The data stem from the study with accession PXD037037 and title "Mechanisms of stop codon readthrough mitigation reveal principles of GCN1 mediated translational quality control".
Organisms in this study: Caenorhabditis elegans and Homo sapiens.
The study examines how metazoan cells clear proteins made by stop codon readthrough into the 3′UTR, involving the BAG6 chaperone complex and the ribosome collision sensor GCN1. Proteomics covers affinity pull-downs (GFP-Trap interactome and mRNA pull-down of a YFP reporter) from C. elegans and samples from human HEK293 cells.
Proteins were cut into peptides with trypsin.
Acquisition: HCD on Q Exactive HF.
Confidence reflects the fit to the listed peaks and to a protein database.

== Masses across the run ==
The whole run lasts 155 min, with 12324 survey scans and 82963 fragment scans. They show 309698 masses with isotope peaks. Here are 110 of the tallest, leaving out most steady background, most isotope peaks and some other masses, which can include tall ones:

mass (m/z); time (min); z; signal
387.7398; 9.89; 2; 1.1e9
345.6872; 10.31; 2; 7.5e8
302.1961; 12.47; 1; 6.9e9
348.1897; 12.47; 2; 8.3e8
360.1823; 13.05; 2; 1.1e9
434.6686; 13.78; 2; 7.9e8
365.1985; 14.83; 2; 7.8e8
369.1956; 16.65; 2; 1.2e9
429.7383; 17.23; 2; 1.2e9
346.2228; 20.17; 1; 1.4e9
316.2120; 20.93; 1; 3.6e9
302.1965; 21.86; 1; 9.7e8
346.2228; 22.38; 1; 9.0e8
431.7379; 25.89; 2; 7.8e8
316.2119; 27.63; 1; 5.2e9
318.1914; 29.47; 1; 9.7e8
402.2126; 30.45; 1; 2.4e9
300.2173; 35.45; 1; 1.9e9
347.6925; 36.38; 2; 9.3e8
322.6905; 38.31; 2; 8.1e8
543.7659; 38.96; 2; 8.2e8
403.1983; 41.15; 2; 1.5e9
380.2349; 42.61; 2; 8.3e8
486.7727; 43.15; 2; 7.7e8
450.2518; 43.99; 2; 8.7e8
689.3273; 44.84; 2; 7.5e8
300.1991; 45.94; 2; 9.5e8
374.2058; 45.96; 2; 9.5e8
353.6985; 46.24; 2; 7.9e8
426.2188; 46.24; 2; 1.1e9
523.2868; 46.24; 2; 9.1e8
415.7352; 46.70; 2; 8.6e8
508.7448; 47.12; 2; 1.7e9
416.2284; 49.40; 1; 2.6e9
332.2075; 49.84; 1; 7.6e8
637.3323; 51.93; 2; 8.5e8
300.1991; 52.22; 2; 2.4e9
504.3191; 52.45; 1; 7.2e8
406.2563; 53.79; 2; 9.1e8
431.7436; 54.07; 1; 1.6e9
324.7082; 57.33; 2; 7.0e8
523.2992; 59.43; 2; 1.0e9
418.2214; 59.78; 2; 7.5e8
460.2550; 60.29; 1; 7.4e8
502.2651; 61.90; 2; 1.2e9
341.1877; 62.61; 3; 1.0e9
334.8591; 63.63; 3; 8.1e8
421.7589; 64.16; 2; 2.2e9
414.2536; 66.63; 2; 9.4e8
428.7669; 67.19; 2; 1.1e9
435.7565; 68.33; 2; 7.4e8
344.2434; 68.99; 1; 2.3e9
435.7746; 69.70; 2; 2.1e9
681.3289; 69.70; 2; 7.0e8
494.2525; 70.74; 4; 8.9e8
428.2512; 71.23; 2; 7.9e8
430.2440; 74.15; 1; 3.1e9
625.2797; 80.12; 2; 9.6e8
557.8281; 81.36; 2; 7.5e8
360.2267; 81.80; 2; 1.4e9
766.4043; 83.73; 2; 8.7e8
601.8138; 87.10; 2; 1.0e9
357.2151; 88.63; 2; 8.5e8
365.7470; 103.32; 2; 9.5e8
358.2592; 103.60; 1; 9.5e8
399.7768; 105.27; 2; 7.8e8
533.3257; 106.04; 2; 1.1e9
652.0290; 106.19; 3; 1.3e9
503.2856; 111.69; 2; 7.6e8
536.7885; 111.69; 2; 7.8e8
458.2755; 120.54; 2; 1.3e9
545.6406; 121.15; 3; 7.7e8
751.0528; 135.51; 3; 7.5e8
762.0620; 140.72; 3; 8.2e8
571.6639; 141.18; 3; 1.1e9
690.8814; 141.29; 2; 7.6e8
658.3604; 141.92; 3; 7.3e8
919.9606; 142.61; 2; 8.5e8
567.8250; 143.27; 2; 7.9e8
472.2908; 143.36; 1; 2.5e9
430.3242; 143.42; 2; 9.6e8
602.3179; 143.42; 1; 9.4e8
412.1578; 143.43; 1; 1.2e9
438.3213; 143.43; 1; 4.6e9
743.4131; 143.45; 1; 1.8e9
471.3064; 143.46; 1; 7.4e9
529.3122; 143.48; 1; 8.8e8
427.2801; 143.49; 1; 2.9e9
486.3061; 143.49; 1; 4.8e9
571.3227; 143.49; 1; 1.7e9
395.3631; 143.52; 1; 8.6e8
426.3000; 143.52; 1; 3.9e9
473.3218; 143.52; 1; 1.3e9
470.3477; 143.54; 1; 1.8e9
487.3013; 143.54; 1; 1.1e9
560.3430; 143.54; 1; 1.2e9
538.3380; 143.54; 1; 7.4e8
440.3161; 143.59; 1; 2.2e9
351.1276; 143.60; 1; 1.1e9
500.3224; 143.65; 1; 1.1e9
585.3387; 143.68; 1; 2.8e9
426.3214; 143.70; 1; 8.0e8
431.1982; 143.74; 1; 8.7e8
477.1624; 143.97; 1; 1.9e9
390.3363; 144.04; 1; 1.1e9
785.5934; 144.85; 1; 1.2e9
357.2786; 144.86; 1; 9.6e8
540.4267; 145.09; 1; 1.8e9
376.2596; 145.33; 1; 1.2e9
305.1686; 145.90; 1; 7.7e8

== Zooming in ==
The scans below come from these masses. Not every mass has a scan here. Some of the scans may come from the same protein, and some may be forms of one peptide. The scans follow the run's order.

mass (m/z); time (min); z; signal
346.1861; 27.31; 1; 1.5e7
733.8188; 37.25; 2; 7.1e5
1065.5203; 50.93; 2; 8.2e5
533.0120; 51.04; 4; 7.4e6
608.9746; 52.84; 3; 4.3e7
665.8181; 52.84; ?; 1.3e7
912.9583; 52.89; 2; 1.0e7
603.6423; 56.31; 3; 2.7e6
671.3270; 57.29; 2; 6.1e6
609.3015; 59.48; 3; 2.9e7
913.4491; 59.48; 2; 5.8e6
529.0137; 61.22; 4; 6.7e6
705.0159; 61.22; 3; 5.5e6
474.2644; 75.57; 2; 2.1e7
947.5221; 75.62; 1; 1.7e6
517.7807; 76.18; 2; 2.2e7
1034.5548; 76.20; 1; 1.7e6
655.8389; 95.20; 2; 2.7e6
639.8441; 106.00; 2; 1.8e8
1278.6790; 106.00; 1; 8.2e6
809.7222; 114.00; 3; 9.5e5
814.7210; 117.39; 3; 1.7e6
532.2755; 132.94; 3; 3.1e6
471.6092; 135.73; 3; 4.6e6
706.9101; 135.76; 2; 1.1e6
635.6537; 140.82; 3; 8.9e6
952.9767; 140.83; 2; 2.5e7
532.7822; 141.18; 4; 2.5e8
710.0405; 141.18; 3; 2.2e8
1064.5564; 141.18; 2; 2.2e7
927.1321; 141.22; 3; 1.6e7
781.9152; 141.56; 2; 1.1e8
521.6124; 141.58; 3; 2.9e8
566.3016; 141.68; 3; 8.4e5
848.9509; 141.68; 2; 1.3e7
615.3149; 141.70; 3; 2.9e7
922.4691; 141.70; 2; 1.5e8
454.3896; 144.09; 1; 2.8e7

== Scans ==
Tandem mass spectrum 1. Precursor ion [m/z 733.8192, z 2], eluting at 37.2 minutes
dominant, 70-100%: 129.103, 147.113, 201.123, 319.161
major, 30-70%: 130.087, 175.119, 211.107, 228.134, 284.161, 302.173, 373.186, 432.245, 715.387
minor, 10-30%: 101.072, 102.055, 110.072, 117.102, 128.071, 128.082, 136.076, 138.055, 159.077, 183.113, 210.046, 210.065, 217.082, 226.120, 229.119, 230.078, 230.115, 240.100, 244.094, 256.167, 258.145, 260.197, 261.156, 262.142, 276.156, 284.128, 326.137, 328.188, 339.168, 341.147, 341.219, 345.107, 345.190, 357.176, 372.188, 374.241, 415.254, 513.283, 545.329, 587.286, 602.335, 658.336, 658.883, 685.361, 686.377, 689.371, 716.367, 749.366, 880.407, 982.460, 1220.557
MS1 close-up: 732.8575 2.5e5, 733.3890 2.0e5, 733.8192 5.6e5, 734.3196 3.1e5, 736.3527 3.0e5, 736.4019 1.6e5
Match: EVDDQMM(ox)NVQNK [95%]
Source protein: a variant or close relative of Tubulin beta-2 chain (tbb-2, P52275)
Annotation:
- 101.072: immonium Q
- 102.055: a1+
- 129.103: y1-H2O+
- 130.087: y1-NH3+
- 147.113: y1+
- 201.123: a2+
- 211.107: b2-H2O+
- 229.119: b2+
- 261.156: y2+
- 326.137: b3-H2O+
- 372.188: y3-NH3+
- 602.335: y5+
- 749.366: y6+
- 880.407: y7+

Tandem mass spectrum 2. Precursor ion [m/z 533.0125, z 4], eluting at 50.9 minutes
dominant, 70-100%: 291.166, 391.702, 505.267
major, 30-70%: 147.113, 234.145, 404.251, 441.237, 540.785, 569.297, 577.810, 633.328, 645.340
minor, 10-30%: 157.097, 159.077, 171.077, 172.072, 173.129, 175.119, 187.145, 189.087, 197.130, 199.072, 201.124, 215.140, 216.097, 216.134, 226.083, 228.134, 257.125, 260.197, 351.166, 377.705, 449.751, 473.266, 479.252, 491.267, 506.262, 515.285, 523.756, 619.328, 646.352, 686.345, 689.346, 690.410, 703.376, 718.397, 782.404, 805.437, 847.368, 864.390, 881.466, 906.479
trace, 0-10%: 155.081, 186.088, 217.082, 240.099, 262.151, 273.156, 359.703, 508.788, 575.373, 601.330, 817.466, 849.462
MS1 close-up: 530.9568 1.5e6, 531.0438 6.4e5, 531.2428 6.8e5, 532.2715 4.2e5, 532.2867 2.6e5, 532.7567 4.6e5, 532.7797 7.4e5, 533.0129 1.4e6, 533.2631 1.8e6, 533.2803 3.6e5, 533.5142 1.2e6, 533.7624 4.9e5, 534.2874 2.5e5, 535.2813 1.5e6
Match: M(ox)REIVHVQAGQC(cam)GN(deam)QIGSK [65%]; alternatively M(ox)REIVHVQAGQC(cam)GNQ(deam)IGSK [15%]; alternatively M(ox)REIVHVQAGQ(deam)C(cam)GNQIGSK [10%]
The site of the modification is ambiguous.
Source protein: Tubulin beta-2 chain (tbb-2, P52275)
Annotation under the best match:
- 147.113: y1+
- 186.088: internal-GQ
- 216.134: y2-H2O+
- 228.134: internal-VQ
- 234.145: y2+
- 257.125: internal-QAG
- 273.156: y3-H2O+
- 291.166: y3+
- 391.702: b6++
- 404.251: y4+
- 441.237: b7++
- 505.267: b8++
- 515.285: y5-NH3+
- 540.785: b9++
- 569.297: b10++
- 633.328: b11++
- 645.340: b5+
- 686.345: y7-H2O+
- 718.397: b6-CH4SO+
- 782.404: b6+
- 817.466: b7-CH4SO+
- 847.368: y8-NH3+
- 864.390: y8+
- 881.466: b7+

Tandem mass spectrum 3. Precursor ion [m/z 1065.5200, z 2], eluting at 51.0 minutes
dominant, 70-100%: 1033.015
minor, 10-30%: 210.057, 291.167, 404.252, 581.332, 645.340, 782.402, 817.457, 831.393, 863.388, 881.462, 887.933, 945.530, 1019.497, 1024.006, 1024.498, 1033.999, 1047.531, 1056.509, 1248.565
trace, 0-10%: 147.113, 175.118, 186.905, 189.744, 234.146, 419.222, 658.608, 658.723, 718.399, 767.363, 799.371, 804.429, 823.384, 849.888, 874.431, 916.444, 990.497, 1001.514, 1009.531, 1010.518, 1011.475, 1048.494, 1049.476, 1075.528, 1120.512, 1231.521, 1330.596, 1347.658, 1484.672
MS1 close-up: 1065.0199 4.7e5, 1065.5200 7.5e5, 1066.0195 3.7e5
Match: M(ox)REIVHVQAGQC(cam)GN(deam)QIGSK as its M+1 isotope [55%]; alternatively M(ox)REIVHVQAGQ(deam)C(cam)GNQIGSK as its M+1 isotope [30%]
Source protein: Tubulin beta-2 chain (tbb-2, P52275)
Annotation under the best match:
- 147.113: y1+
- 234.146: y2+
- 291.167: y3+
- 404.252: y4+
- 645.340: b5+
- 718.399: b6-CH4SO+
- 782.402: b6+
- 799.371: b14++
- 863.388: b15++
- 881.462: b7+
- 945.530: b8-CH4SO+
- 1009.531: b8+
- 1033.015: prec-CH4SO++
- 1049.476: y10+
- 1056.509: prec-NH3++
- 1120.512: y11+
- 1231.521: y12-NH3+
- 1248.565: y12+
- 1330.596: y13-NH3+
- 1347.658: y13+
- 1484.672: y14+

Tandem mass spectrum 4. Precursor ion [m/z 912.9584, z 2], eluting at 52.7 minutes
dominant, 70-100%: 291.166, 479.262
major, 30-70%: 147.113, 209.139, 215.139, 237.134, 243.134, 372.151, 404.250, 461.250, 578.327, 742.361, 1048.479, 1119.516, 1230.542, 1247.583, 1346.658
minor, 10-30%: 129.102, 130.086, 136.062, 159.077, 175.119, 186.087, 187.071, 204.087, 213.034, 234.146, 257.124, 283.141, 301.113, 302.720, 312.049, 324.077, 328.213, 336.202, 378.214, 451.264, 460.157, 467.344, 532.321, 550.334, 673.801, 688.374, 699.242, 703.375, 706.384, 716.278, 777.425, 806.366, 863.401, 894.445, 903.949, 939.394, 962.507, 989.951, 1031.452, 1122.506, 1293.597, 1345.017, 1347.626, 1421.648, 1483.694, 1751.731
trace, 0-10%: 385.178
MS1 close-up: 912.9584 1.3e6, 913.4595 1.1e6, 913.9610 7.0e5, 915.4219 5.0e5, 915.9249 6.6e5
Match: EIVHVQAGQC(cam)GNQIGSK [99%]
Source protein: Tubulin beta-2 chain (tbb-2, P52275)
Annotation:
- 129.102: y1-H2O+
- 130.086: y1-NH3+
- 147.113: y1+
- 186.087: internal-GQ
- 209.139: internal-VH-CO
- 215.139: a2+
- 234.146: y2+
- 237.134: internal-VH
- 243.134: b2+
- 257.124: internal-QAG
- 291.166: y3+
- 336.202: internal-VHV
- 404.250: y4+
- 451.264: a4+
- 461.250: b4-H2O+
- 479.262: b4+
- 550.334: a5+
- 578.327: b5+
- 688.374: b6-H2O+
- 703.375: y7+
- 706.384: b6+
- 742.361: y14++
- 777.425: b7+
- 863.401: y8+
- 903.949: prec-H2O++
- 962.507: b9+
- 1031.452: y10-NH3+
- 1048.479: y10+
- 1119.516: y11+
- 1230.542: y12-NH3+
- 1247.583: y12+
- 1293.597: b12+
- 1346.658: y13+
- 1421.648: b13+
- 1483.694: y14+

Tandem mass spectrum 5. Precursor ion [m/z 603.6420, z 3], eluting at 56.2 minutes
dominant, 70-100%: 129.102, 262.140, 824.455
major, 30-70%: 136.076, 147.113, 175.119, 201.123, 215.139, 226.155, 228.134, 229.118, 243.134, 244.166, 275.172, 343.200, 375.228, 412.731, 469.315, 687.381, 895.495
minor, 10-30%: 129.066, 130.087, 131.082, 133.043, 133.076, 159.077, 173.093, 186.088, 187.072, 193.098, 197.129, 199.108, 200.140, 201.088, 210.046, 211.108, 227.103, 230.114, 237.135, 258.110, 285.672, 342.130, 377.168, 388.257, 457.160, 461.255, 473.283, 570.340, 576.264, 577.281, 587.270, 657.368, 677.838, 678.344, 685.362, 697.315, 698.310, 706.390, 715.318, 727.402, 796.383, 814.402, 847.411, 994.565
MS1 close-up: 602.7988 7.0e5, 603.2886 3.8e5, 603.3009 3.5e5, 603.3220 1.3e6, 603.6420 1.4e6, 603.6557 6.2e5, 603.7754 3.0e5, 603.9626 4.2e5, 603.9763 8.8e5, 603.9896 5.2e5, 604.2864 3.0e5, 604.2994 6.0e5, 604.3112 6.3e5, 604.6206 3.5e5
Match: EIVHVQAGQC(cam)GNQIGAK [99%]
Source protein: a variant or close relative of Tubulin beta-2 chain (tbb-2, P52275)
Annotation:
- 129.102: y1-H2O+
- 130.087: y1-NH3+
- 133.043: immonium C(cam)
- 147.113: y1+
- 200.140: y2-H2O+
- 201.123: y2-NH3+
- 215.139: a2+
- 243.134: b2+
- 275.172: y3+
- 388.257: y4+
- 461.255: b4-H2O+
- 687.381: y7+
- 706.390: b6+
- 796.383: b15++
- 847.411: y8+

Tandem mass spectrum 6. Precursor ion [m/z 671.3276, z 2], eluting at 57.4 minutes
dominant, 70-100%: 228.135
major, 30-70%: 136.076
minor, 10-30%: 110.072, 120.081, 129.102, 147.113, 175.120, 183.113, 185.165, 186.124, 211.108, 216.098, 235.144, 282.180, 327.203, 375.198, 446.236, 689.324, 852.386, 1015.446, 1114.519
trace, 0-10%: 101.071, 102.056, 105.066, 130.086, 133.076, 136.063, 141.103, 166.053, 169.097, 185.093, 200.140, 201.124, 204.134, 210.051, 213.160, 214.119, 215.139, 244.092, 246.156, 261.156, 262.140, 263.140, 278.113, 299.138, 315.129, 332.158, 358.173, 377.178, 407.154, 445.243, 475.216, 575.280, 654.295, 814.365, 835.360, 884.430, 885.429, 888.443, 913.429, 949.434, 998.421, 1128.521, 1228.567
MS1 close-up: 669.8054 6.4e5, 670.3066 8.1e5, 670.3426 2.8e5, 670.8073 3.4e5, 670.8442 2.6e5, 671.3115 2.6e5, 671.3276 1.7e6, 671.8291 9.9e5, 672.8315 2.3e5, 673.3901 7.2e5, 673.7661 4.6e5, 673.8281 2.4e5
Match: INVYYNEANGGK [99%]
Source protein: a variant or close relative of Tubulin beta-2 chain (tbb-2, P52275)
Annotation:
- 102.056: immonium E
- 129.102: y1-H2O+
- 130.086: y1-NH3+
- 136.076: immonium Y
- 147.113: y1+
- 186.124: y2-H2O+
- 200.140: a2+
- 204.134: y2+
- 211.108: b2-NH3+
- 214.119: internal-NV
- 216.098: internal-NE-CO
- 228.135: b2+
- 235.144: internal-VY-CO
- 244.092: internal-NE
- 261.156: y3+
- 263.140: internal-VY
- 278.113: internal-YN
- 315.129: internal-NEA
- 327.203: b3+
- 358.173: y4-NH3+
- 375.198: y4+
- 407.154: internal-YNE
- 446.236: y5+
- 575.280: y6+
- 689.324: y7+
- 835.360: y8-NH3+
- 852.386: y8+
- 949.434: b8-H2O+
- 998.421: y9-NH3+
- 1015.446: y9+
- 1114.519: y10+
- 1228.567: y11+

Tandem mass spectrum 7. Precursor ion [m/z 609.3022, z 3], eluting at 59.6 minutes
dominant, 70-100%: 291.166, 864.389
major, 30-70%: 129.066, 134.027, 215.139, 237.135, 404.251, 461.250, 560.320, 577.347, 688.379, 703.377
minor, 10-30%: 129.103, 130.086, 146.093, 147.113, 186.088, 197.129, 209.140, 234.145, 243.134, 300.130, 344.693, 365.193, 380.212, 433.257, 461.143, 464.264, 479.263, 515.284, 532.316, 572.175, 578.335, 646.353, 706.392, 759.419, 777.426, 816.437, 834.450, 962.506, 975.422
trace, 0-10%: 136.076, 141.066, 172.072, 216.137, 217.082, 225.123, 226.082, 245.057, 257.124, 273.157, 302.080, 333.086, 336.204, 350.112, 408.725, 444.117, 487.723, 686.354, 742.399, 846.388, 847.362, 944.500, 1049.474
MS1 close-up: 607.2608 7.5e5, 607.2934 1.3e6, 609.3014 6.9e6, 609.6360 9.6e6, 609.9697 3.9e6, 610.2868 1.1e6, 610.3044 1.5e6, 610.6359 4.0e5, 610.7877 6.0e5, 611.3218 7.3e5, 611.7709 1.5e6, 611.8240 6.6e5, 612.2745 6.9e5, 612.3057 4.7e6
Compared with scan 4, this peptide measures about 0.98 Da heavier. Shared peaks include that scan's b5+, b6+, b7+, b9+, y1+, y2+, y3+ and y4+. Moved by the same mass: that scan's y8+ to 864.389, y10+ to 1049.474.
Match: EIVHVQAGQC(cam)GN(deam)QIGSK [90%]
Source protein: Tubulin beta-2 chain (tbb-2, P52275)
Annotation:
- 129.066: internal-AG
- 129.103: y1-H2O+
- 130.086: y1-NH3+
- 147.113: y1+
- 186.088: internal-GQ
- 209.140: internal-VH-CO
- 215.139: a2+
- 216.137: y2-H2O+
- 225.123: b2-H2O+
- 234.145: y2+
- 237.135: internal-VH
- 243.134: b2+
- 257.124: internal-QAG
- 273.157: y3-H2O+
- 291.166: y3+
- 333.086: internal-C(cam)GN(deam)
- 336.204: internal-VHV
- 344.693: b6-H2O++
- 365.193: internal-HVQ
- 380.212: b7-H2O++
- 404.251: y4+
- 408.725: b8-H2O++
- 461.143: internal-QC(cam)GN(deam)
- 461.250: b4-H2O+
- 464.264: internal-VHVQ
- 479.263: b4+
- 487.723: y9-H2O++
- 515.284: y5-NH3+
- 560.320: b5-H2O+
- 578.335: b5+
- 686.354: y7-H2O+
- 688.379: b6-H2O+
- 706.392: b6+
- 759.419: b7-H2O+
- 777.426: b7+
- 816.437: b8-H2O+
- 834.450: b8+
- 846.388: y8-H2O+
- 847.362: y8-NH3+
- 864.389: y8+
- 944.500: b9-H2O+
- 962.506: b9+
- 975.422: y9-NH3+
- 1049.474: y10+

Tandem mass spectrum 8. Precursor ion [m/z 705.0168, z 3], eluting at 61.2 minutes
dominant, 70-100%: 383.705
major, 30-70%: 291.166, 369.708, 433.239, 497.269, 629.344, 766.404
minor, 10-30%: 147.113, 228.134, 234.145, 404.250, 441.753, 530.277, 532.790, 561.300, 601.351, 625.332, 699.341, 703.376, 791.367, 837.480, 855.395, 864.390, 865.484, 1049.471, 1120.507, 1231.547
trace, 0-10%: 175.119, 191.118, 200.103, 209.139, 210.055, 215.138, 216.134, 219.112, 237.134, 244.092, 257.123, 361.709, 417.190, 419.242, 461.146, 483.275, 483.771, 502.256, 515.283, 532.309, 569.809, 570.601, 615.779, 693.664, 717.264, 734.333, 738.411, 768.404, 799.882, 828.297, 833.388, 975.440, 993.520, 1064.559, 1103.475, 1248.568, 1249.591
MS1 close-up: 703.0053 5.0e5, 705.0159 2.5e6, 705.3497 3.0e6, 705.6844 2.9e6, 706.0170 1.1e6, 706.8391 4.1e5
Compared with scan 7, the neutral mass is about 287.14 Da heavier. The peaks in common include that scan's y1+, y2+, y3+, y4+, y8+ and y10+. Moved by the same mass: that scan's b2+ to 530.277 (b4+ here), b4+ to 766.404 (b6+ here), b7+ to 1064.559 (b9+ here).
Match: MREIVHVQAGQC(cam)GN(deam)QIGSK [95%]
Source protein: Tubulin beta-2 chain (tbb-2, P52275)
Annotation:
- 147.113: y1+
- 200.103: internal-QA
- 209.139: internal-VH-CO
- 216.134: y2-H2O+
- 228.134: internal-VQ
- 234.145: y2+
- 237.134: internal-VH
- 244.092: internal-N(deam)Q
- 257.123: internal-QAG
- 291.166: y3+
- 383.705: b6++
- 404.250: y4+
- 417.190: b3+
- 433.239: b7++
- 461.146: internal-QC(cam)GN(deam)
- 497.269: b8++
- 515.283: y5-NH3+
- 530.277: b4+
- 532.309: y5+
- 532.790: b9++
- 561.300: b10++
- 601.351: a5+
- 615.779: y12-H2O++
- 625.332: b11++
- 629.344: b5+
- 699.341: prec-NH3+++
- 734.333: y14-NH3++
- 738.411: a6+
- 766.404: b6+
- 791.367: b14++
- 855.395: b15++
- 864.390: y8+
- 1049.471: y10+
- 1064.559: b9+
- 1103.475: y11-NH3+
- 1120.507: y11+
- 1231.547: y12-NH3+
- 1248.568: y12+

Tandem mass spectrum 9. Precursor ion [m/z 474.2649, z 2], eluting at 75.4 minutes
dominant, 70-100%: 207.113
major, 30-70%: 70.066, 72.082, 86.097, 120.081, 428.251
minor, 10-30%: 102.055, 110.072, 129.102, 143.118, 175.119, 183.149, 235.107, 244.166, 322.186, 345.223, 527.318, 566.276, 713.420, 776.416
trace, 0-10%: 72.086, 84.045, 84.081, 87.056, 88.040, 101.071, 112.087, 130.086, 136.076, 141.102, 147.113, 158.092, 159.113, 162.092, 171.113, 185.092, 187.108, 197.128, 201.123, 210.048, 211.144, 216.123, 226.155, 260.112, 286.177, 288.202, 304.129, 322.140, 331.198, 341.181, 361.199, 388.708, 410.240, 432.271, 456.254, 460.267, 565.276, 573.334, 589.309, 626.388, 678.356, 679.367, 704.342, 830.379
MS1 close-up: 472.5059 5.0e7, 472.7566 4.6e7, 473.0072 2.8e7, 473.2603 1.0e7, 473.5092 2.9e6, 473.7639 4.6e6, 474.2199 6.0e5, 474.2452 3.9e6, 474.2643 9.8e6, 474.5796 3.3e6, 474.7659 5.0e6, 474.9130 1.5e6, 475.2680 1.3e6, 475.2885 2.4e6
Match: SFSVVPSPK [99%]
Source protein: Tubulin beta-2 chain (tbb-2, P52275)
Annotation:
- 70.066: immonium P
- 72.082: immonium V
- 84.081: immonium K-NH3
- 120.081: immonium F
- 129.102: y1-H2O+
- 130.086: y1-NH3+
- 147.113: y1+
- 159.113: internal-SV-CO
- 185.092: internal-PS
- 187.108: internal-SV
- 197.128: internal-VP
- 207.113: a2+
- 226.155: y2-H2O+
- 235.107: b2+
- 244.166: y2+
- 286.177: internal-SVV
- 304.129: b3-H2O+
- 322.140: b3+
- 331.198: y3+
- 410.240: y4-H2O+
- 428.251: y4+
- 527.318: y5+
- 626.388: y6+
- 713.420: y7+

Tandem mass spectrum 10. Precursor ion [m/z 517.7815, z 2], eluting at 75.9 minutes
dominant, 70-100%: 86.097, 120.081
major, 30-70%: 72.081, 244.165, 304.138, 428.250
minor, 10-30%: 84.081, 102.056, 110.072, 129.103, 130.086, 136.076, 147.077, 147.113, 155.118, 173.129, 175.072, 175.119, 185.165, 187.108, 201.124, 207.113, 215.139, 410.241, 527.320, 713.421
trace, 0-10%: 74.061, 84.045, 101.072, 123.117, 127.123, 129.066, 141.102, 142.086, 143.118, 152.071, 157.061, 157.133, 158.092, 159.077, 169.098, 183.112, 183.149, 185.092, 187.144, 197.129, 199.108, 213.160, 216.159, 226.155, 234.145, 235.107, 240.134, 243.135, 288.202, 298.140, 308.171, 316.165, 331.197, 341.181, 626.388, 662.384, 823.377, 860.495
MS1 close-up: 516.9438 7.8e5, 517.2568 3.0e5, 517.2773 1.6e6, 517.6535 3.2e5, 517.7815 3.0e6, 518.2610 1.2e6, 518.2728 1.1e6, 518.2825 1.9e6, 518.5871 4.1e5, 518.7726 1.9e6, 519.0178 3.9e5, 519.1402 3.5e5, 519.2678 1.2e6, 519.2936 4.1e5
Compared with scan 9, this peptide measures about 87.03 Da heavier. Recurring here: that scan's y1+, y2+, y3+, y4+, y5+, y6+ and y7+.
Match: SSFSVVPSPK [99%]
Source protein: Tubulin beta-2 chain (tbb-2, P52275)
Annotation:
- 72.081: immonium V
- 84.081: immonium K-NH3
- 120.081: immonium F
- 129.103: y1-H2O+
- 130.086: y1-NH3+
- 147.077: a2+
- 147.113: y1+
- 157.061: b2-H2O+
- 175.072: b2+
- 226.155: y2-H2O+
- 244.165: y2+
- 331.197: y3+
- 410.241: y4-H2O+
- 428.250: y4+
- 527.320: y5+
- 626.388: y6+
- 713.421: y7+
- 860.495: y8+

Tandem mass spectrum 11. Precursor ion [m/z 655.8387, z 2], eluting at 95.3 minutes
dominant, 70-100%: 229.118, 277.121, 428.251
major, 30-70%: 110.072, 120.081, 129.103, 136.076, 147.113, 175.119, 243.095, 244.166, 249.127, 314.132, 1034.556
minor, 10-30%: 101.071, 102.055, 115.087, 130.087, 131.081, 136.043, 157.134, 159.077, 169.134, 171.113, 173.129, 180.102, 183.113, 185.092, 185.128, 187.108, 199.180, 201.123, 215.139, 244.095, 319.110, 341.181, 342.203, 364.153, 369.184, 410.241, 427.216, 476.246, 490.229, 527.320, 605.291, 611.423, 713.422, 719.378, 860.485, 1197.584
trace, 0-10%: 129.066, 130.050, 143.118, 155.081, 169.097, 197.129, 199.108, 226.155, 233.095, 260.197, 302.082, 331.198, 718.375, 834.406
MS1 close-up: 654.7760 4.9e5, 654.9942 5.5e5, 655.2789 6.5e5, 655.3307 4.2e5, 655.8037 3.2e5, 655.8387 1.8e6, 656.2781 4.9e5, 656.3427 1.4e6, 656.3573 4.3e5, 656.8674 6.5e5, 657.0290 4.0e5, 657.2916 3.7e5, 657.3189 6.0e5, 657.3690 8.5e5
Compared with scan 10, this peptide measures about 276.11 Da heavier. Shared peaks include that scan's y1+, y2+, y3+, y4+, y5+, y7+ and y8+.
Match: IM(diox)SSFSVVPSPK [90%]
Source protein: Tubulin beta-2 chain (tbb-2, P52275)
Annotation:
- 120.081: immonium F
- 129.103: y1-H2O+
- 130.087: y1-NH3+
- 147.113: y1+
- 226.155: y2-H2O+
- 244.166: y2+
- 249.127: a2+
- 277.121: b2+
- 331.198: y3+
- 364.153: b3+
- 410.241: y4-H2O+
- 428.251: y4+
- 527.320: y5+
- 713.422: y7+
- 860.485: y8+
- 1034.556: y10+
- 1197.584: y11+

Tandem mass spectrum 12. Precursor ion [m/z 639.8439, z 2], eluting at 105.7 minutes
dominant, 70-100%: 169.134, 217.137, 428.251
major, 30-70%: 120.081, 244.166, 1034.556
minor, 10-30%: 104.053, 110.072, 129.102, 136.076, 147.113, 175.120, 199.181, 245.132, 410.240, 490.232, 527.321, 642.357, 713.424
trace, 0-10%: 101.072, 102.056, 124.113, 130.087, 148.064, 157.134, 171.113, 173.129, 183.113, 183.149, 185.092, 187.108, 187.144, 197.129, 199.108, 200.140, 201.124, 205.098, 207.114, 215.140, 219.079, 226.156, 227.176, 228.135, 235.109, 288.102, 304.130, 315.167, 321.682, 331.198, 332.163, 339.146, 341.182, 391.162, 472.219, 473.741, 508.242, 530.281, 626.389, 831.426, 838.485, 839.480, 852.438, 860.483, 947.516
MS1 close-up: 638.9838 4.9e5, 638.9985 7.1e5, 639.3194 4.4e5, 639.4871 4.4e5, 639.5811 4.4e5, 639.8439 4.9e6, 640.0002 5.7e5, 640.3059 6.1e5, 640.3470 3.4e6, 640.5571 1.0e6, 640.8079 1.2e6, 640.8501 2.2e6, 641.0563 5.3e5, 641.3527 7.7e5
Compared with scan 11, this peptide measures about 31.99 Da lighter. Recurring here: that scan's y1+, y2+, y3+, y4+, y5+, y7+, y8+ and y10+. Shifted by that mass: that scan's b2+ to 245.132, b3+ to 332.163.
Match: IMSSFSVVPSPK [99%]
Source protein: Tubulin beta-2 chain (tbb-2, P52275)
Annotation:
- 104.053: immonium M
- 120.081: immonium F
- 129.102: y1-H2O+
- 130.087: y1-NH3+
- 147.113: y1+
- 169.134: internal-VP-CO
- 185.092: internal-PS
- 187.108: internal-SV
- 197.129: internal-VP
- 207.114: internal-SF-CO
- 217.137: a2+
- 219.079: internal-MS
- 226.156: y2-H2O+
- 235.109: internal-SF
- 244.166: y2+
- 245.132: b2+
- 331.198: y3+
- 332.163: b3+
- 410.240: y4-H2O+
- 428.251: y4+
- 527.321: y5+
- 626.389: y6+
- 713.424: y7+
- 860.483: y8+
- 947.516: y9+
- 1034.556: y10+

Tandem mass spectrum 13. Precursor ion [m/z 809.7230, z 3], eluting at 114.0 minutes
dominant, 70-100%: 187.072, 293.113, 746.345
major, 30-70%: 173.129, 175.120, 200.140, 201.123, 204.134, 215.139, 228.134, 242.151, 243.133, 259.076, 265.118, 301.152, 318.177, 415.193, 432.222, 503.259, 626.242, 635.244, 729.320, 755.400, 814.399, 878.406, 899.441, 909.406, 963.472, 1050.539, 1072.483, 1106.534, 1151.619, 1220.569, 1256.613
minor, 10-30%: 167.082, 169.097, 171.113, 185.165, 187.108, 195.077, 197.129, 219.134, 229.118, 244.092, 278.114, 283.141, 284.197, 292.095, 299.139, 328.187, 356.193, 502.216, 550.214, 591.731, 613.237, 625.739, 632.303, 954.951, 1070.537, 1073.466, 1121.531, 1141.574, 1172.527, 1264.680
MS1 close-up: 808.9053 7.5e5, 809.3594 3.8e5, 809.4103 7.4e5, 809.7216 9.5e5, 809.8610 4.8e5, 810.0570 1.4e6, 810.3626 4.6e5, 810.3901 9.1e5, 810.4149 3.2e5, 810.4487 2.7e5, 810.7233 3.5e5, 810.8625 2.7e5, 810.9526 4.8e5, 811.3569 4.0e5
Match: GESDLQLERIDVYYNEANNGK [99%]
Source protein: a variant or close relative of Tubulin beta-2 chain (tbb-2, P52275)
Annotation:
- 187.072: b2+
- 187.108: y2-NH3+
- 204.134: y2+
- 301.152: y3-NH3+
- 318.177: y3+
- 328.187: internal-IDV
- 415.193: y4-NH3+
- 432.222: y4+
- 502.216: b5+
- 503.259: y5+
- 632.303: y6+
- 729.320: y7-NH3+
- 746.345: y7+
- 899.441: y15++
- 909.406: y8+
- 954.951: y16-NH3++
- 963.472: y16++
- 1072.483: y9+
- 1141.574: b10+
- 1256.613: b11+

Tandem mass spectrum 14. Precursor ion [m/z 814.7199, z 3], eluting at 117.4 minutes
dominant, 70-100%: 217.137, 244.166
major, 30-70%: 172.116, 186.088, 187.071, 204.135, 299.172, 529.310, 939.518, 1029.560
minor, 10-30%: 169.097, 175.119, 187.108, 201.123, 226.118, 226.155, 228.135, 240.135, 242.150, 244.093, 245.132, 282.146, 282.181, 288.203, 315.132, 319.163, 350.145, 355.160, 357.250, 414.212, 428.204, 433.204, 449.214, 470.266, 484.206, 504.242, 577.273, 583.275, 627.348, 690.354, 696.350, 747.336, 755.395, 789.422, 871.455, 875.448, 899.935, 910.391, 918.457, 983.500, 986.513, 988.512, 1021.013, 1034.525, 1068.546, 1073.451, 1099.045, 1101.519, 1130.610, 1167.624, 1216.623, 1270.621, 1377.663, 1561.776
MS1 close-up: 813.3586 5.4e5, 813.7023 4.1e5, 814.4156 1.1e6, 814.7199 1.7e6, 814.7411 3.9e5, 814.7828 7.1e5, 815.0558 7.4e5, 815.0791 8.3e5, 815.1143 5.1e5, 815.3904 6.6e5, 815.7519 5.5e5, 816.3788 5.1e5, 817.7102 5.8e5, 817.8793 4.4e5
Match: GETDLQLERIDVYYNEANN(deam)GK [99%]
Source protein: Tubulin beta-2 chain (tbb-2, P52275)
Annotation:
- 187.071: b2+
- 187.108: y2-NH3+
- 204.135: y2+
- 319.163: y3+
- 433.204: y4+
- 504.242: y5+
- 899.935: y15++
- 910.391: y8+
- 1073.451: y9+
- 1270.621: b11+

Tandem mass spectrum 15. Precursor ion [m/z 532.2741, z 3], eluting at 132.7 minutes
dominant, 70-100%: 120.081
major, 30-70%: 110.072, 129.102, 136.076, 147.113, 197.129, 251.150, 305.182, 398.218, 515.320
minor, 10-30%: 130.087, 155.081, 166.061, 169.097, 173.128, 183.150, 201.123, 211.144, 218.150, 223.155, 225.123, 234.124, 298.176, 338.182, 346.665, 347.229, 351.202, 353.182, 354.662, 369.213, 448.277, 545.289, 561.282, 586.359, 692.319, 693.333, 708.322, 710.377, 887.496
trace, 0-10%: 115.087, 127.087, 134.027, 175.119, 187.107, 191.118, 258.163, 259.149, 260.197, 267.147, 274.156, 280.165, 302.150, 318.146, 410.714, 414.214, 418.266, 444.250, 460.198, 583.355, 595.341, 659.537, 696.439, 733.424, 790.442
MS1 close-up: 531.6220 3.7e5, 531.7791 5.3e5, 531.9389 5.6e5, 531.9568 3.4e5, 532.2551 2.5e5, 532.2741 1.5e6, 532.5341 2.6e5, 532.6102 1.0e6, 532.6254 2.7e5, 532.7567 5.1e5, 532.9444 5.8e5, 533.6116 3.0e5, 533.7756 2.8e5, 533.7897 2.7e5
Match: LHFFM(ox)P(ox)GFAPLSAK [60%]
Source protein: Tubulin beta-2 chain (tbb-2, P52275), if the peptide is right
Annotation:
- 110.072: immonium H
- 120.081: immonium F
- 129.102: y1-H2O+
- 130.087: y1-NH3+
- 147.113: y1+
- 169.097: internal-AP
- 183.150: internal-PL-CO
- 201.123: y2-NH3+
- 211.144: internal-PL
- 218.150: y2+
- 223.155: a2+
- 251.150: b2+
- 258.163: y5++
- 280.165: internal-PLS-H2O
- 298.176: internal-PLS
- 305.182: y3+
- 318.146: internal-P(ox)GF
- 346.665: b5++
- 369.213: internal-APLS
- 398.218: b3+
- 418.266: y4+
- 515.320: y5+
- 545.289: b4+
- 586.359: y6+
- 692.319: b5+
- 733.424: y7+
- 790.442: y8+

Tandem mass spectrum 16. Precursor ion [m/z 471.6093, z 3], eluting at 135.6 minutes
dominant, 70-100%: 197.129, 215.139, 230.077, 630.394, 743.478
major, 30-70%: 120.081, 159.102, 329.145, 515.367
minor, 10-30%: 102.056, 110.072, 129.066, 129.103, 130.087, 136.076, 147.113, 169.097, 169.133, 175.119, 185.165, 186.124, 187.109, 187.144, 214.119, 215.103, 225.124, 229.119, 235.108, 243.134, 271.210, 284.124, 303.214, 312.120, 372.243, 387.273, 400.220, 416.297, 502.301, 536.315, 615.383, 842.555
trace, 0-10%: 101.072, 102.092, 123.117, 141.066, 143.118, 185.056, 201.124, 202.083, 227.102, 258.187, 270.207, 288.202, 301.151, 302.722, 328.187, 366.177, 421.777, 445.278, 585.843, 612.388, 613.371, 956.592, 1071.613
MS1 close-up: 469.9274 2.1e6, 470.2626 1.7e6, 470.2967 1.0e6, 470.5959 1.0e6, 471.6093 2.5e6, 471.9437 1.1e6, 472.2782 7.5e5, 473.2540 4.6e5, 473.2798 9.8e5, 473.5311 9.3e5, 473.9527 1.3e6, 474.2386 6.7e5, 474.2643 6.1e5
Match: ELVDNVLDVIRK [99%]
Source protein: Tubulin beta-2 chain (tbb-2, P52275)
Annotation:
- 102.056: a1+
- 129.103: y1-H2O+
- 130.087: y1-NH3+
- 147.113: y1+
- 215.139: a2+
- 225.124: b2-H2O+
- 243.134: b2+
- 258.187: y4++
- 303.214: y2+
- 328.187: internal-LVD
- 329.145: internal-VDN
- 372.243: y6++
- 416.297: y3+
- 421.777: y7++
- 515.367: y4+
- 536.315: y9++
- 585.843: y10++
- 612.388: y5-H2O+
- 613.371: y5-NH3+
- 630.394: y5+
- 743.478: y6+
- 842.555: y7+
- 956.592: y8+
- 1071.613: y9+

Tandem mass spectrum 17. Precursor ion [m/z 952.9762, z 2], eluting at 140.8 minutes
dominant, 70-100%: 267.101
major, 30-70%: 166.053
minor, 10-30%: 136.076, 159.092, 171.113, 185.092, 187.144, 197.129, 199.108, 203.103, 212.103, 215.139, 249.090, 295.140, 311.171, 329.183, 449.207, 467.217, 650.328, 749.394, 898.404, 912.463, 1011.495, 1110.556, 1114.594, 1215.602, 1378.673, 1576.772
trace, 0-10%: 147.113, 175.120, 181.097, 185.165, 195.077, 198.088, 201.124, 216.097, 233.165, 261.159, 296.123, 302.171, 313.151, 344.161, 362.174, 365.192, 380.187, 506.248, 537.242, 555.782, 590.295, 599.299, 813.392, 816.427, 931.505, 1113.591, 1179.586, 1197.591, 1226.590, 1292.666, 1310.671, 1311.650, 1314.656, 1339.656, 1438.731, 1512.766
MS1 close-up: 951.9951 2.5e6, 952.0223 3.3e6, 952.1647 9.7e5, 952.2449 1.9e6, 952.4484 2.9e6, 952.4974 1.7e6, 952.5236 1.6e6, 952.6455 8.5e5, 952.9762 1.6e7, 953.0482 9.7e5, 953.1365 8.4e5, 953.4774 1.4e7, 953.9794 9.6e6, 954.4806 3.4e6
Match: LTNPTYGDLNHLVSLTM(ox) [99%]
Source protein: Tubulin beta-2 chain (tbb-2, P52275)
Annotation:
- 136.076: immonium Y
- 166.053: y1+
- 171.113: internal-PT-CO
- 181.097: internal-PT-H2O
- 187.144: a2+
- 197.129: b2-H2O+
- 198.088: internal-TN-H2O
- 199.108: internal-PT
- 201.124: internal-SL
- 203.103: y2-CH4SO+
- 212.103: internal-NP
- 215.139: b2+
- 216.097: internal-TN
- 249.090: y2-H2O+
- 267.101: y2+
- 295.140: internal-TNP-H2O
- 302.171: internal-SLT
- 311.171: b3-H2O+
- 313.151: internal-TNP
- 329.183: b3+
- 362.174: y3-H2O+
- 365.192: internal-LNH
- 380.187: y3+
- 449.207: y4-H2O+
- 467.217: y4+
- 599.299: y11-H2O++
- 816.427: y7+
- 912.463: y8-H2O+
- 1197.591: y11-H2O+
- 1215.602: y11+
- 1226.590: b11+
- 1339.656: b12+
- 1378.673: y12+
- 1438.731: b13+
- 1512.766: y14-CH4SO+
- 1576.772: y14+

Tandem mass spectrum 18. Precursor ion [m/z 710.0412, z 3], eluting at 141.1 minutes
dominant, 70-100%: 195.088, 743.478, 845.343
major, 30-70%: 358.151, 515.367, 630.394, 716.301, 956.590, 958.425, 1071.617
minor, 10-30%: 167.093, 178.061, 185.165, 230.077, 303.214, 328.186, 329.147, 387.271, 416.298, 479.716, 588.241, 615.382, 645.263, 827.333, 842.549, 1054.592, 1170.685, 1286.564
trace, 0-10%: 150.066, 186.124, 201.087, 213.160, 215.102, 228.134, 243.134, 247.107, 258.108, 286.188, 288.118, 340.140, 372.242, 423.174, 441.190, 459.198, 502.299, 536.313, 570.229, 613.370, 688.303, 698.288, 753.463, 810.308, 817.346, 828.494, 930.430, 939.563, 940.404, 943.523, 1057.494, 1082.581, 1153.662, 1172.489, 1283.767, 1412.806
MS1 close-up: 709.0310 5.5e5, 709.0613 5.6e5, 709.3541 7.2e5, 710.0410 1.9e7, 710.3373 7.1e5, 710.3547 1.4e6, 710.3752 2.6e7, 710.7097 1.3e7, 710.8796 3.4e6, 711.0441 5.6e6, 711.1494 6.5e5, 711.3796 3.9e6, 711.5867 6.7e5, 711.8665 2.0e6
Against scan 16, the neutral mass is about 715.30 Da heavier. Recurring here: that scan's y4+, y5+, y6+, y6++, y7+, y8+, y9+ and y9++. Shifted by that mass: scan 16's b2+ to 958.425 (b9+ here).
Match: GHYTEGAELVDNVLDVIRK [99%]
Source protein: Tubulin beta-2 chain (tbb-2, P52275)
Annotation:
- 167.093: a2+
- 185.165: internal-LV-CO
- 195.088: b2+
- 201.087: internal-AE
- 213.160: internal-LV
- 215.102: internal-VD
- 230.077: internal-DN
- 243.134: internal-EL
- 258.108: internal-EGA
- 286.188: y2-NH3+
- 288.118: internal-TEG
- 303.214: y2+
- 328.186: internal-LVD
- 329.147: internal-VDN
- 340.140: b3-H2O+
- 358.151: b3+
- 372.242: y6++
- 416.298: y3+
- 423.174: b8++
- 441.190: b4-H2O+
- 459.198: b4+
- 479.716: b9++
- 515.367: y4+
- 536.313: y9++
- 570.229: b5-H2O+
- 588.241: b5+
- 613.370: y5-NH3+
- 630.394: y5+
- 645.263: b6+
- 688.303: a7+
- 698.288: b7-H2O+
- 716.301: b7+
- 743.478: y6+
- 817.346: a8+
- 827.333: b8-H2O+
- 842.549: y7+
- 845.343: b8+
- 930.430: a9+
- 939.563: y8-NH3+
- 956.590: y8+
- 958.425: b9+
- 1054.592: y9-NH3+
- 1057.494: b10+
- 1071.617: y9+
- 1153.662: y10-NH3+
- 1170.685: y10+
- 1283.767: y11+
- 1286.564: b12+
- 1412.806: y12+

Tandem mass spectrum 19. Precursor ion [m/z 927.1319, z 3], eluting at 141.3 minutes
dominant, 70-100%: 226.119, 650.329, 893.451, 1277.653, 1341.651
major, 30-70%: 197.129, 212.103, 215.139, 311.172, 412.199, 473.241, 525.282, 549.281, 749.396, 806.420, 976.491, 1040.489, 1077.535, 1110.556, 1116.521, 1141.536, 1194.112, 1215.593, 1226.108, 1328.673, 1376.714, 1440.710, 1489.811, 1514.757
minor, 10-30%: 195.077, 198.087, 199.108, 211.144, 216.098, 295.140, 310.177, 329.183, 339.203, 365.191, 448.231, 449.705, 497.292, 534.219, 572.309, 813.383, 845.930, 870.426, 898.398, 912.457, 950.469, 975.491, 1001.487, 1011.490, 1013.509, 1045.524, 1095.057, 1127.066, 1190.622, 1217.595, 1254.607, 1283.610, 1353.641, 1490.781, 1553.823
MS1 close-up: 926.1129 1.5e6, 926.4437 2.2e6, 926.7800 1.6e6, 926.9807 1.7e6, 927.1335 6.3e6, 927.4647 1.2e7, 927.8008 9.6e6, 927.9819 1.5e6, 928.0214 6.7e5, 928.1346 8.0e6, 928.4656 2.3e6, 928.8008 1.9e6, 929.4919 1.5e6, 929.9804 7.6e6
Relative to scan 17, this peptide measures about 874.44 Da heavier. Recurring here: that scan's b2+ and b3+. Moved by the same mass: that scan's y1+ to 1040.489 (y9+ here), y2+ to 1141.536 (y10+ here), y3+ to 1254.607 (y11+ here), y4+ to 1341.651 (y12+ here).
Match: LTNPTYGDLNHLVSLTM(ox)SGVTTC(cam)LR [99%]
Source protein: Tubulin beta-2 chain (tbb-2, P52275)
Annotation:
- 197.129: b2-H2O+
- 198.087: internal-TN-H2O
- 199.108: internal-PT
- 212.103: internal-NP
- 215.139: b2+
- 216.098: internal-TN
- 311.172: b3-H2O+
- 329.183: b3+
- 365.191: internal-LNH
- 448.231: y3+
- 534.219: internal-PTYGD
- 549.281: y4+
- 650.329: y5+
- 749.396: y6+
- 806.420: y7+
- 845.930: y15++
- 893.451: y8+
- 976.491: y9-CH4SO+
- 1040.489: y9+
- 1045.524: y19++
- 1077.535: y10-CH4SO+
- 1095.057: y20-CH4SO++
- 1127.066: y20++
- 1141.536: y10+
- 1190.622: y11-CH4SO+
- 1194.112: y22-CH4SO++
- 1217.595: y22-NH3++
- 1226.108: y22++
- 1254.607: y11+
- 1277.653: y12-CH4SO+
- 1341.651: y12+
- 1376.714: y13-CH4SO+
- 1440.710: y13+
- 1489.811: y14-CH4SO+

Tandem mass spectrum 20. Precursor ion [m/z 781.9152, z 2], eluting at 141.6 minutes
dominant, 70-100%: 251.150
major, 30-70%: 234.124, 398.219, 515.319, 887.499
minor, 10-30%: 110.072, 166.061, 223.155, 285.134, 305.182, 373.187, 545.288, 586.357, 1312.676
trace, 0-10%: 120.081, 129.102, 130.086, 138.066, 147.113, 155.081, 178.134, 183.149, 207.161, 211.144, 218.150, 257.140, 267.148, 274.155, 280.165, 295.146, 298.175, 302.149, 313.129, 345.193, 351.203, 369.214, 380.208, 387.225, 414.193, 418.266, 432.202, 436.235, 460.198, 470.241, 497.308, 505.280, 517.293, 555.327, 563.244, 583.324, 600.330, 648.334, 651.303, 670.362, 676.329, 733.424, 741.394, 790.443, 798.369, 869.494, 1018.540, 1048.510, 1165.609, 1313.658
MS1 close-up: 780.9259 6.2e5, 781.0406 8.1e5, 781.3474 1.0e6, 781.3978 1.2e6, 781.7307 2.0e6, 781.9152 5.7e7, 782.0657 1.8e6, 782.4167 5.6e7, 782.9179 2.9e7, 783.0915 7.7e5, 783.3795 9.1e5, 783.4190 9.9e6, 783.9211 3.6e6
Match: LHFFMPGFAPLSAK [99%]
Source protein: Tubulin beta-2 chain (tbb-2, P52275)
Annotation:
- 110.072: immonium H
- 120.081: immonium F
- 129.102: y1-H2O+
- 130.086: y1-NH3+
- 147.113: y1+
- 155.081: internal-PG
- 183.149: internal-PL-CO
- 211.144: internal-PL
- 218.150: y2+
- 223.155: a2+
- 251.150: b2+
- 257.140: internal-HF-CO
- 267.148: internal-FF-CO
- 280.165: internal-PLS-H2O
- 285.134: internal-HF
- 295.146: internal-FF
- 298.175: internal-PLS
- 302.149: internal-PGF
- 305.182: y3+
- 369.214: internal-APLS
- 373.187: internal-PGFA
- 380.208: b3-H2O+
- 398.219: b3+
- 418.266: y4+
- 432.202: internal-HFF
- 470.241: internal-PGFAP
- 497.308: y5-H2O+
- 515.319: y5+
- 517.293: a4+
- 545.288: b4+
- 563.244: internal-HFFM
- 583.324: internal-PGFAPL
- 586.357: y6+
- 648.334: y12-NH3++
- 676.329: b5+
- 733.424: y7+
- 790.443: y8+
- 869.494: y9-H2O+
- 887.499: y9+
- 1018.540: y10+
- 1048.510: b9+
- 1165.609: y11+
- 1312.676: y12+

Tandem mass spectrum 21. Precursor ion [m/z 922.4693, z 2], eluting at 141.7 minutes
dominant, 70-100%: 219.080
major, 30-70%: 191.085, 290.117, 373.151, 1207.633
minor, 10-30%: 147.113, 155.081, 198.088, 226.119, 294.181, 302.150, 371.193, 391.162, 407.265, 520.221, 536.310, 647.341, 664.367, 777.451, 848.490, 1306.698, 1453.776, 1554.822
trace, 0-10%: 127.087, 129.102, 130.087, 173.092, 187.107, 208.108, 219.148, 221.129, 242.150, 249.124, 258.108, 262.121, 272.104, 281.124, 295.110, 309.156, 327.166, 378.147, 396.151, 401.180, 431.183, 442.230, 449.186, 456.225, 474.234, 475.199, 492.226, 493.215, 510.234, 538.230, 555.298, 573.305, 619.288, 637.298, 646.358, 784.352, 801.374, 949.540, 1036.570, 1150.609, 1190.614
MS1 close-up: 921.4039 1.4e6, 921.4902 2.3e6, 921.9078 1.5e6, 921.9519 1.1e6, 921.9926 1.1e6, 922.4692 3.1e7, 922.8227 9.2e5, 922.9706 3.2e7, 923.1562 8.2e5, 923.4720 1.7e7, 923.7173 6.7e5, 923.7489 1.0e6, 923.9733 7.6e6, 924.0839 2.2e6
Match: M(ox)AATFVGNSTAIQELFK [99%]
Source protein: Tubulin beta-2 chain (tbb-2, P52275) (or a close relative)
Annotation:
- 129.102: y1-H2O+
- 130.087: y1-NH3+
- 147.113: y1+
- 155.081: b2-CH4SO+
- 173.092: internal-AT
- 191.085: a2+
- 219.080: b2+
- 221.129: internal-TF-CO
- 226.119: b3-CH4SO+
- 242.150: internal-IQ
- 249.124: internal-TF
- 258.108: internal-QE
- 262.121: a3+
- 272.104: b3-H2O+
- 290.117: b3+
- 294.181: y2+
- 327.166: b4-CH4SO+
- 371.193: internal-IQE
- 373.151: b4-H2O+
- 391.162: b4+
- 407.265: y3+
- 442.230: internal-AIQE
- 474.234: b5-CH4SO+
- 520.221: b5-H2O+
- 536.310: y4+
- 538.230: b5+
- 573.305: b6-CH4SO+
- 619.288: b6-H2O+
- 637.298: b6+
- 646.358: y5-H2O+
- 647.341: y5-NH3+
- 664.367: y5+
- 777.451: y6+
- 848.490: y7+
- 949.540: y8+
- 1036.570: y9+
- 1150.609: y10+
- 1190.614: y11-NH3+
- 1207.633: y11+
- 1306.698: y12+
- 1453.776: y13+
- 1554.822: y14+

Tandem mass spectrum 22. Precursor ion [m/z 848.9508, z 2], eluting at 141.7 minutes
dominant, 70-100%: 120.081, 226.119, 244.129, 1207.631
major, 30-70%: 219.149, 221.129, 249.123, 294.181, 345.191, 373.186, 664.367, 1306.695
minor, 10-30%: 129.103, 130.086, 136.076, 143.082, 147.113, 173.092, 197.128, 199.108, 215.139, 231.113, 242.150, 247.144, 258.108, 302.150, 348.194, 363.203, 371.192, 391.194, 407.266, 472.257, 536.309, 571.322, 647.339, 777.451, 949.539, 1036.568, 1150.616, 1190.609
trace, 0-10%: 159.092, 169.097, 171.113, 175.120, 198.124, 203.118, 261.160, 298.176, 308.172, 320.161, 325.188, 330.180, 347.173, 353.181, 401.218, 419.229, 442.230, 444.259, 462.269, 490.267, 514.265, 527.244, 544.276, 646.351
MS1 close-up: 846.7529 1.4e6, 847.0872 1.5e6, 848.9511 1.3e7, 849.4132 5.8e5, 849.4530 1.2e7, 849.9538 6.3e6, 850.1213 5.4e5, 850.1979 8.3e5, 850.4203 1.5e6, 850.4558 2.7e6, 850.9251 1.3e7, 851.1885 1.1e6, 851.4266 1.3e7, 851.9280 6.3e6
Relative to scan 21, the neutral mass is about 147.04 Da lighter. The two peak together, so the shorter may have broken off the longer in the ion source. Recurring here: that scan's y4+, y5+, y6+, y8+, y9+, y10+, y11+ and y12+. Moved by the same mass: that scan's b3+ to 143.082 (b2+ here), b4+ to 244.129 (b3+ here), b5+ to 391.194 (b4+ here), b6+ to 490.267 (b5+ here).
Match: AATFVGNSTAIQELFK [99%]
Source protein: Tubulin beta-2 chain (tbb-2, P52275) (or a close relative)
Annotation:
- 120.081: immonium F
- 129.103: y1-H2O+
- 130.086: y1-NH3+
- 143.082: b2+
- 147.113: y1+
- 173.092: internal-AT
- 219.149: internal-FV-CO
- 221.129: internal-TF-CO
- 226.119: b3-H2O+
- 231.113: internal-TF-H2O
- 242.150: internal-IQ
- 244.129: b3+
- 247.144: internal-FV
- 249.123: internal-TF
- 258.108: internal-QE
- 261.160: internal-LF
- 294.181: y2+
- 302.150: internal-ATF-H2O
- 320.161: internal-ATF
- 330.180: internal-TFV-H2O
- 348.194: internal-TFV
- 353.181: internal-IQE-H2O
- 363.203: a4+
- 371.192: internal-IQE
- 373.186: b4-H2O+
- 391.194: b4+
- 407.266: y3+
- 419.229: internal-ATFV
- 442.230: internal-AIQE
- 462.269: a5+
- 472.257: b5-H2O+
- 490.267: b5+
- 536.309: y4+
- 646.351: y5-H2O+
- 647.339: y5-NH3+
- 664.367: y5+
- 777.451: y6+
- 949.539: y8+
- 1036.568: y9+
- 1150.616: y10+
- 1190.609: y11-NH3+
- 1207.631: y11+
- 1306.695: y12+

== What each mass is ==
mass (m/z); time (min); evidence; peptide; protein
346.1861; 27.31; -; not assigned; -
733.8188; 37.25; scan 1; EVDDQMM(ox)NVQNK; a variant or close relative of tbb-2
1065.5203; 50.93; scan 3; M(ox)REIVHVQAGQC(cam)GN(deam)QIGSK as its M+1 isotope (uncertain); tbb-2
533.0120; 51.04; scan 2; M(ox)REIVHVQAGQC(cam)GN(deam)QIGSK (site uncertain); tbb-2
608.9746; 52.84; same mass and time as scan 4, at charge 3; EIVHVQAGQC(cam)GNQIGSK; tbb-2
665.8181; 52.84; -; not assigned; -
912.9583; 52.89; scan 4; EIVHVQAGQC(cam)GNQIGSK; tbb-2
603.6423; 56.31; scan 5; EIVHVQAGQC(cam)GNQIGAK; a variant or close relative of tbb-2
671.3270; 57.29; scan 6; INVYYNEANGGK; a variant or close relative of tbb-2
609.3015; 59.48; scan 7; EIVHVQAGQC(cam)GN(deam)QIGSK; tbb-2
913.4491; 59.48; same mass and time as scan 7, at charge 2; EIVHVQAGQC(cam)GN(deam)QIGSK; tbb-2
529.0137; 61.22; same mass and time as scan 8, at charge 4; MREIVHVQAGQC(cam)GN(deam)QIGSK; tbb-2
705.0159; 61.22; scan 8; MREIVHVQAGQC(cam)GN(deam)QIGSK; tbb-2
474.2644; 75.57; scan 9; SFSVVPSPK; tbb-2
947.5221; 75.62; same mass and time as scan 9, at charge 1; SFSVVPSPK; tbb-2
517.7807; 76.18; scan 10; SSFSVVPSPK; tbb-2
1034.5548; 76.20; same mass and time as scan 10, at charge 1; SSFSVVPSPK; tbb-2
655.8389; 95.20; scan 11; IM(diox)SSFSVVPSPK; tbb-2
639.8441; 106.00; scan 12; IMSSFSVVPSPK; tbb-2
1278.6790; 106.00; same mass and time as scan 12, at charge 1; IMSSFSVVPSPK; tbb-2
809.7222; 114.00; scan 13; GESDLQLERIDVYYNEANNGK; a variant or close relative of tbb-2
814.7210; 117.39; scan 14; GETDLQLERIDVYYNEANN(deam)GK; tbb-2
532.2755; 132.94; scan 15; LHFFM(ox)P(ox)GFAPLSAK (uncertain); tbb-2, if the peptide is right
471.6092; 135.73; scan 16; ELVDNVLDVIRK; tbb-2
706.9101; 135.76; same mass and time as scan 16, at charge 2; ELVDNVLDVIRK; tbb-2
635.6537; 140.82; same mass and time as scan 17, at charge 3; LTNPTYGDLNHLVSLTM(ox); tbb-2
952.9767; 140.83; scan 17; LTNPTYGDLNHLVSLTM(ox); tbb-2
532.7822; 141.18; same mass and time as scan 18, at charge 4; GHYTEGAELVDNVLDVIRK; tbb-2
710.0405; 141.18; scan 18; GHYTEGAELVDNVLDVIRK; tbb-2
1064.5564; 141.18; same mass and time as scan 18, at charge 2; GHYTEGAELVDNVLDVIRK; tbb-2
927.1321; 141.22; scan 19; LTNPTYGDLNHLVSLTM(ox)SGVTTC(cam)LR; tbb-2
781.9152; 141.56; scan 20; LHFFMPGFAPLSAK; tbb-2
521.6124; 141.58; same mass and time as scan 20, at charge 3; LHFFMPGFAPLSAK; tbb-2
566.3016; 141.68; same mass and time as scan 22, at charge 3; AATFVGNSTAIQELFK; tbb-2 (or a close relative)
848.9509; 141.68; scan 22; AATFVGNSTAIQELFK; tbb-2 (or a close relative)
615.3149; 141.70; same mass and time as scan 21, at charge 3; M(ox)AATFVGNSTAIQELFK; tbb-2 (or a close relative)
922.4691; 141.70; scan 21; M(ox)AATFVGNSTAIQELFK; tbb-2 (or a close relative)
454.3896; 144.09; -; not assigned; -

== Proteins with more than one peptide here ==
- Scans 1, 2, 3, 4, 5, 6, 7, 8, 9, 10, 11, 12, 13, 14, 16, 17, 18, 19, 20, 21 and 22: 17 peptides of Tubulin beta-2 chain (tbb-2, P52275) or of its close relatives. Scan 15 may belong here too.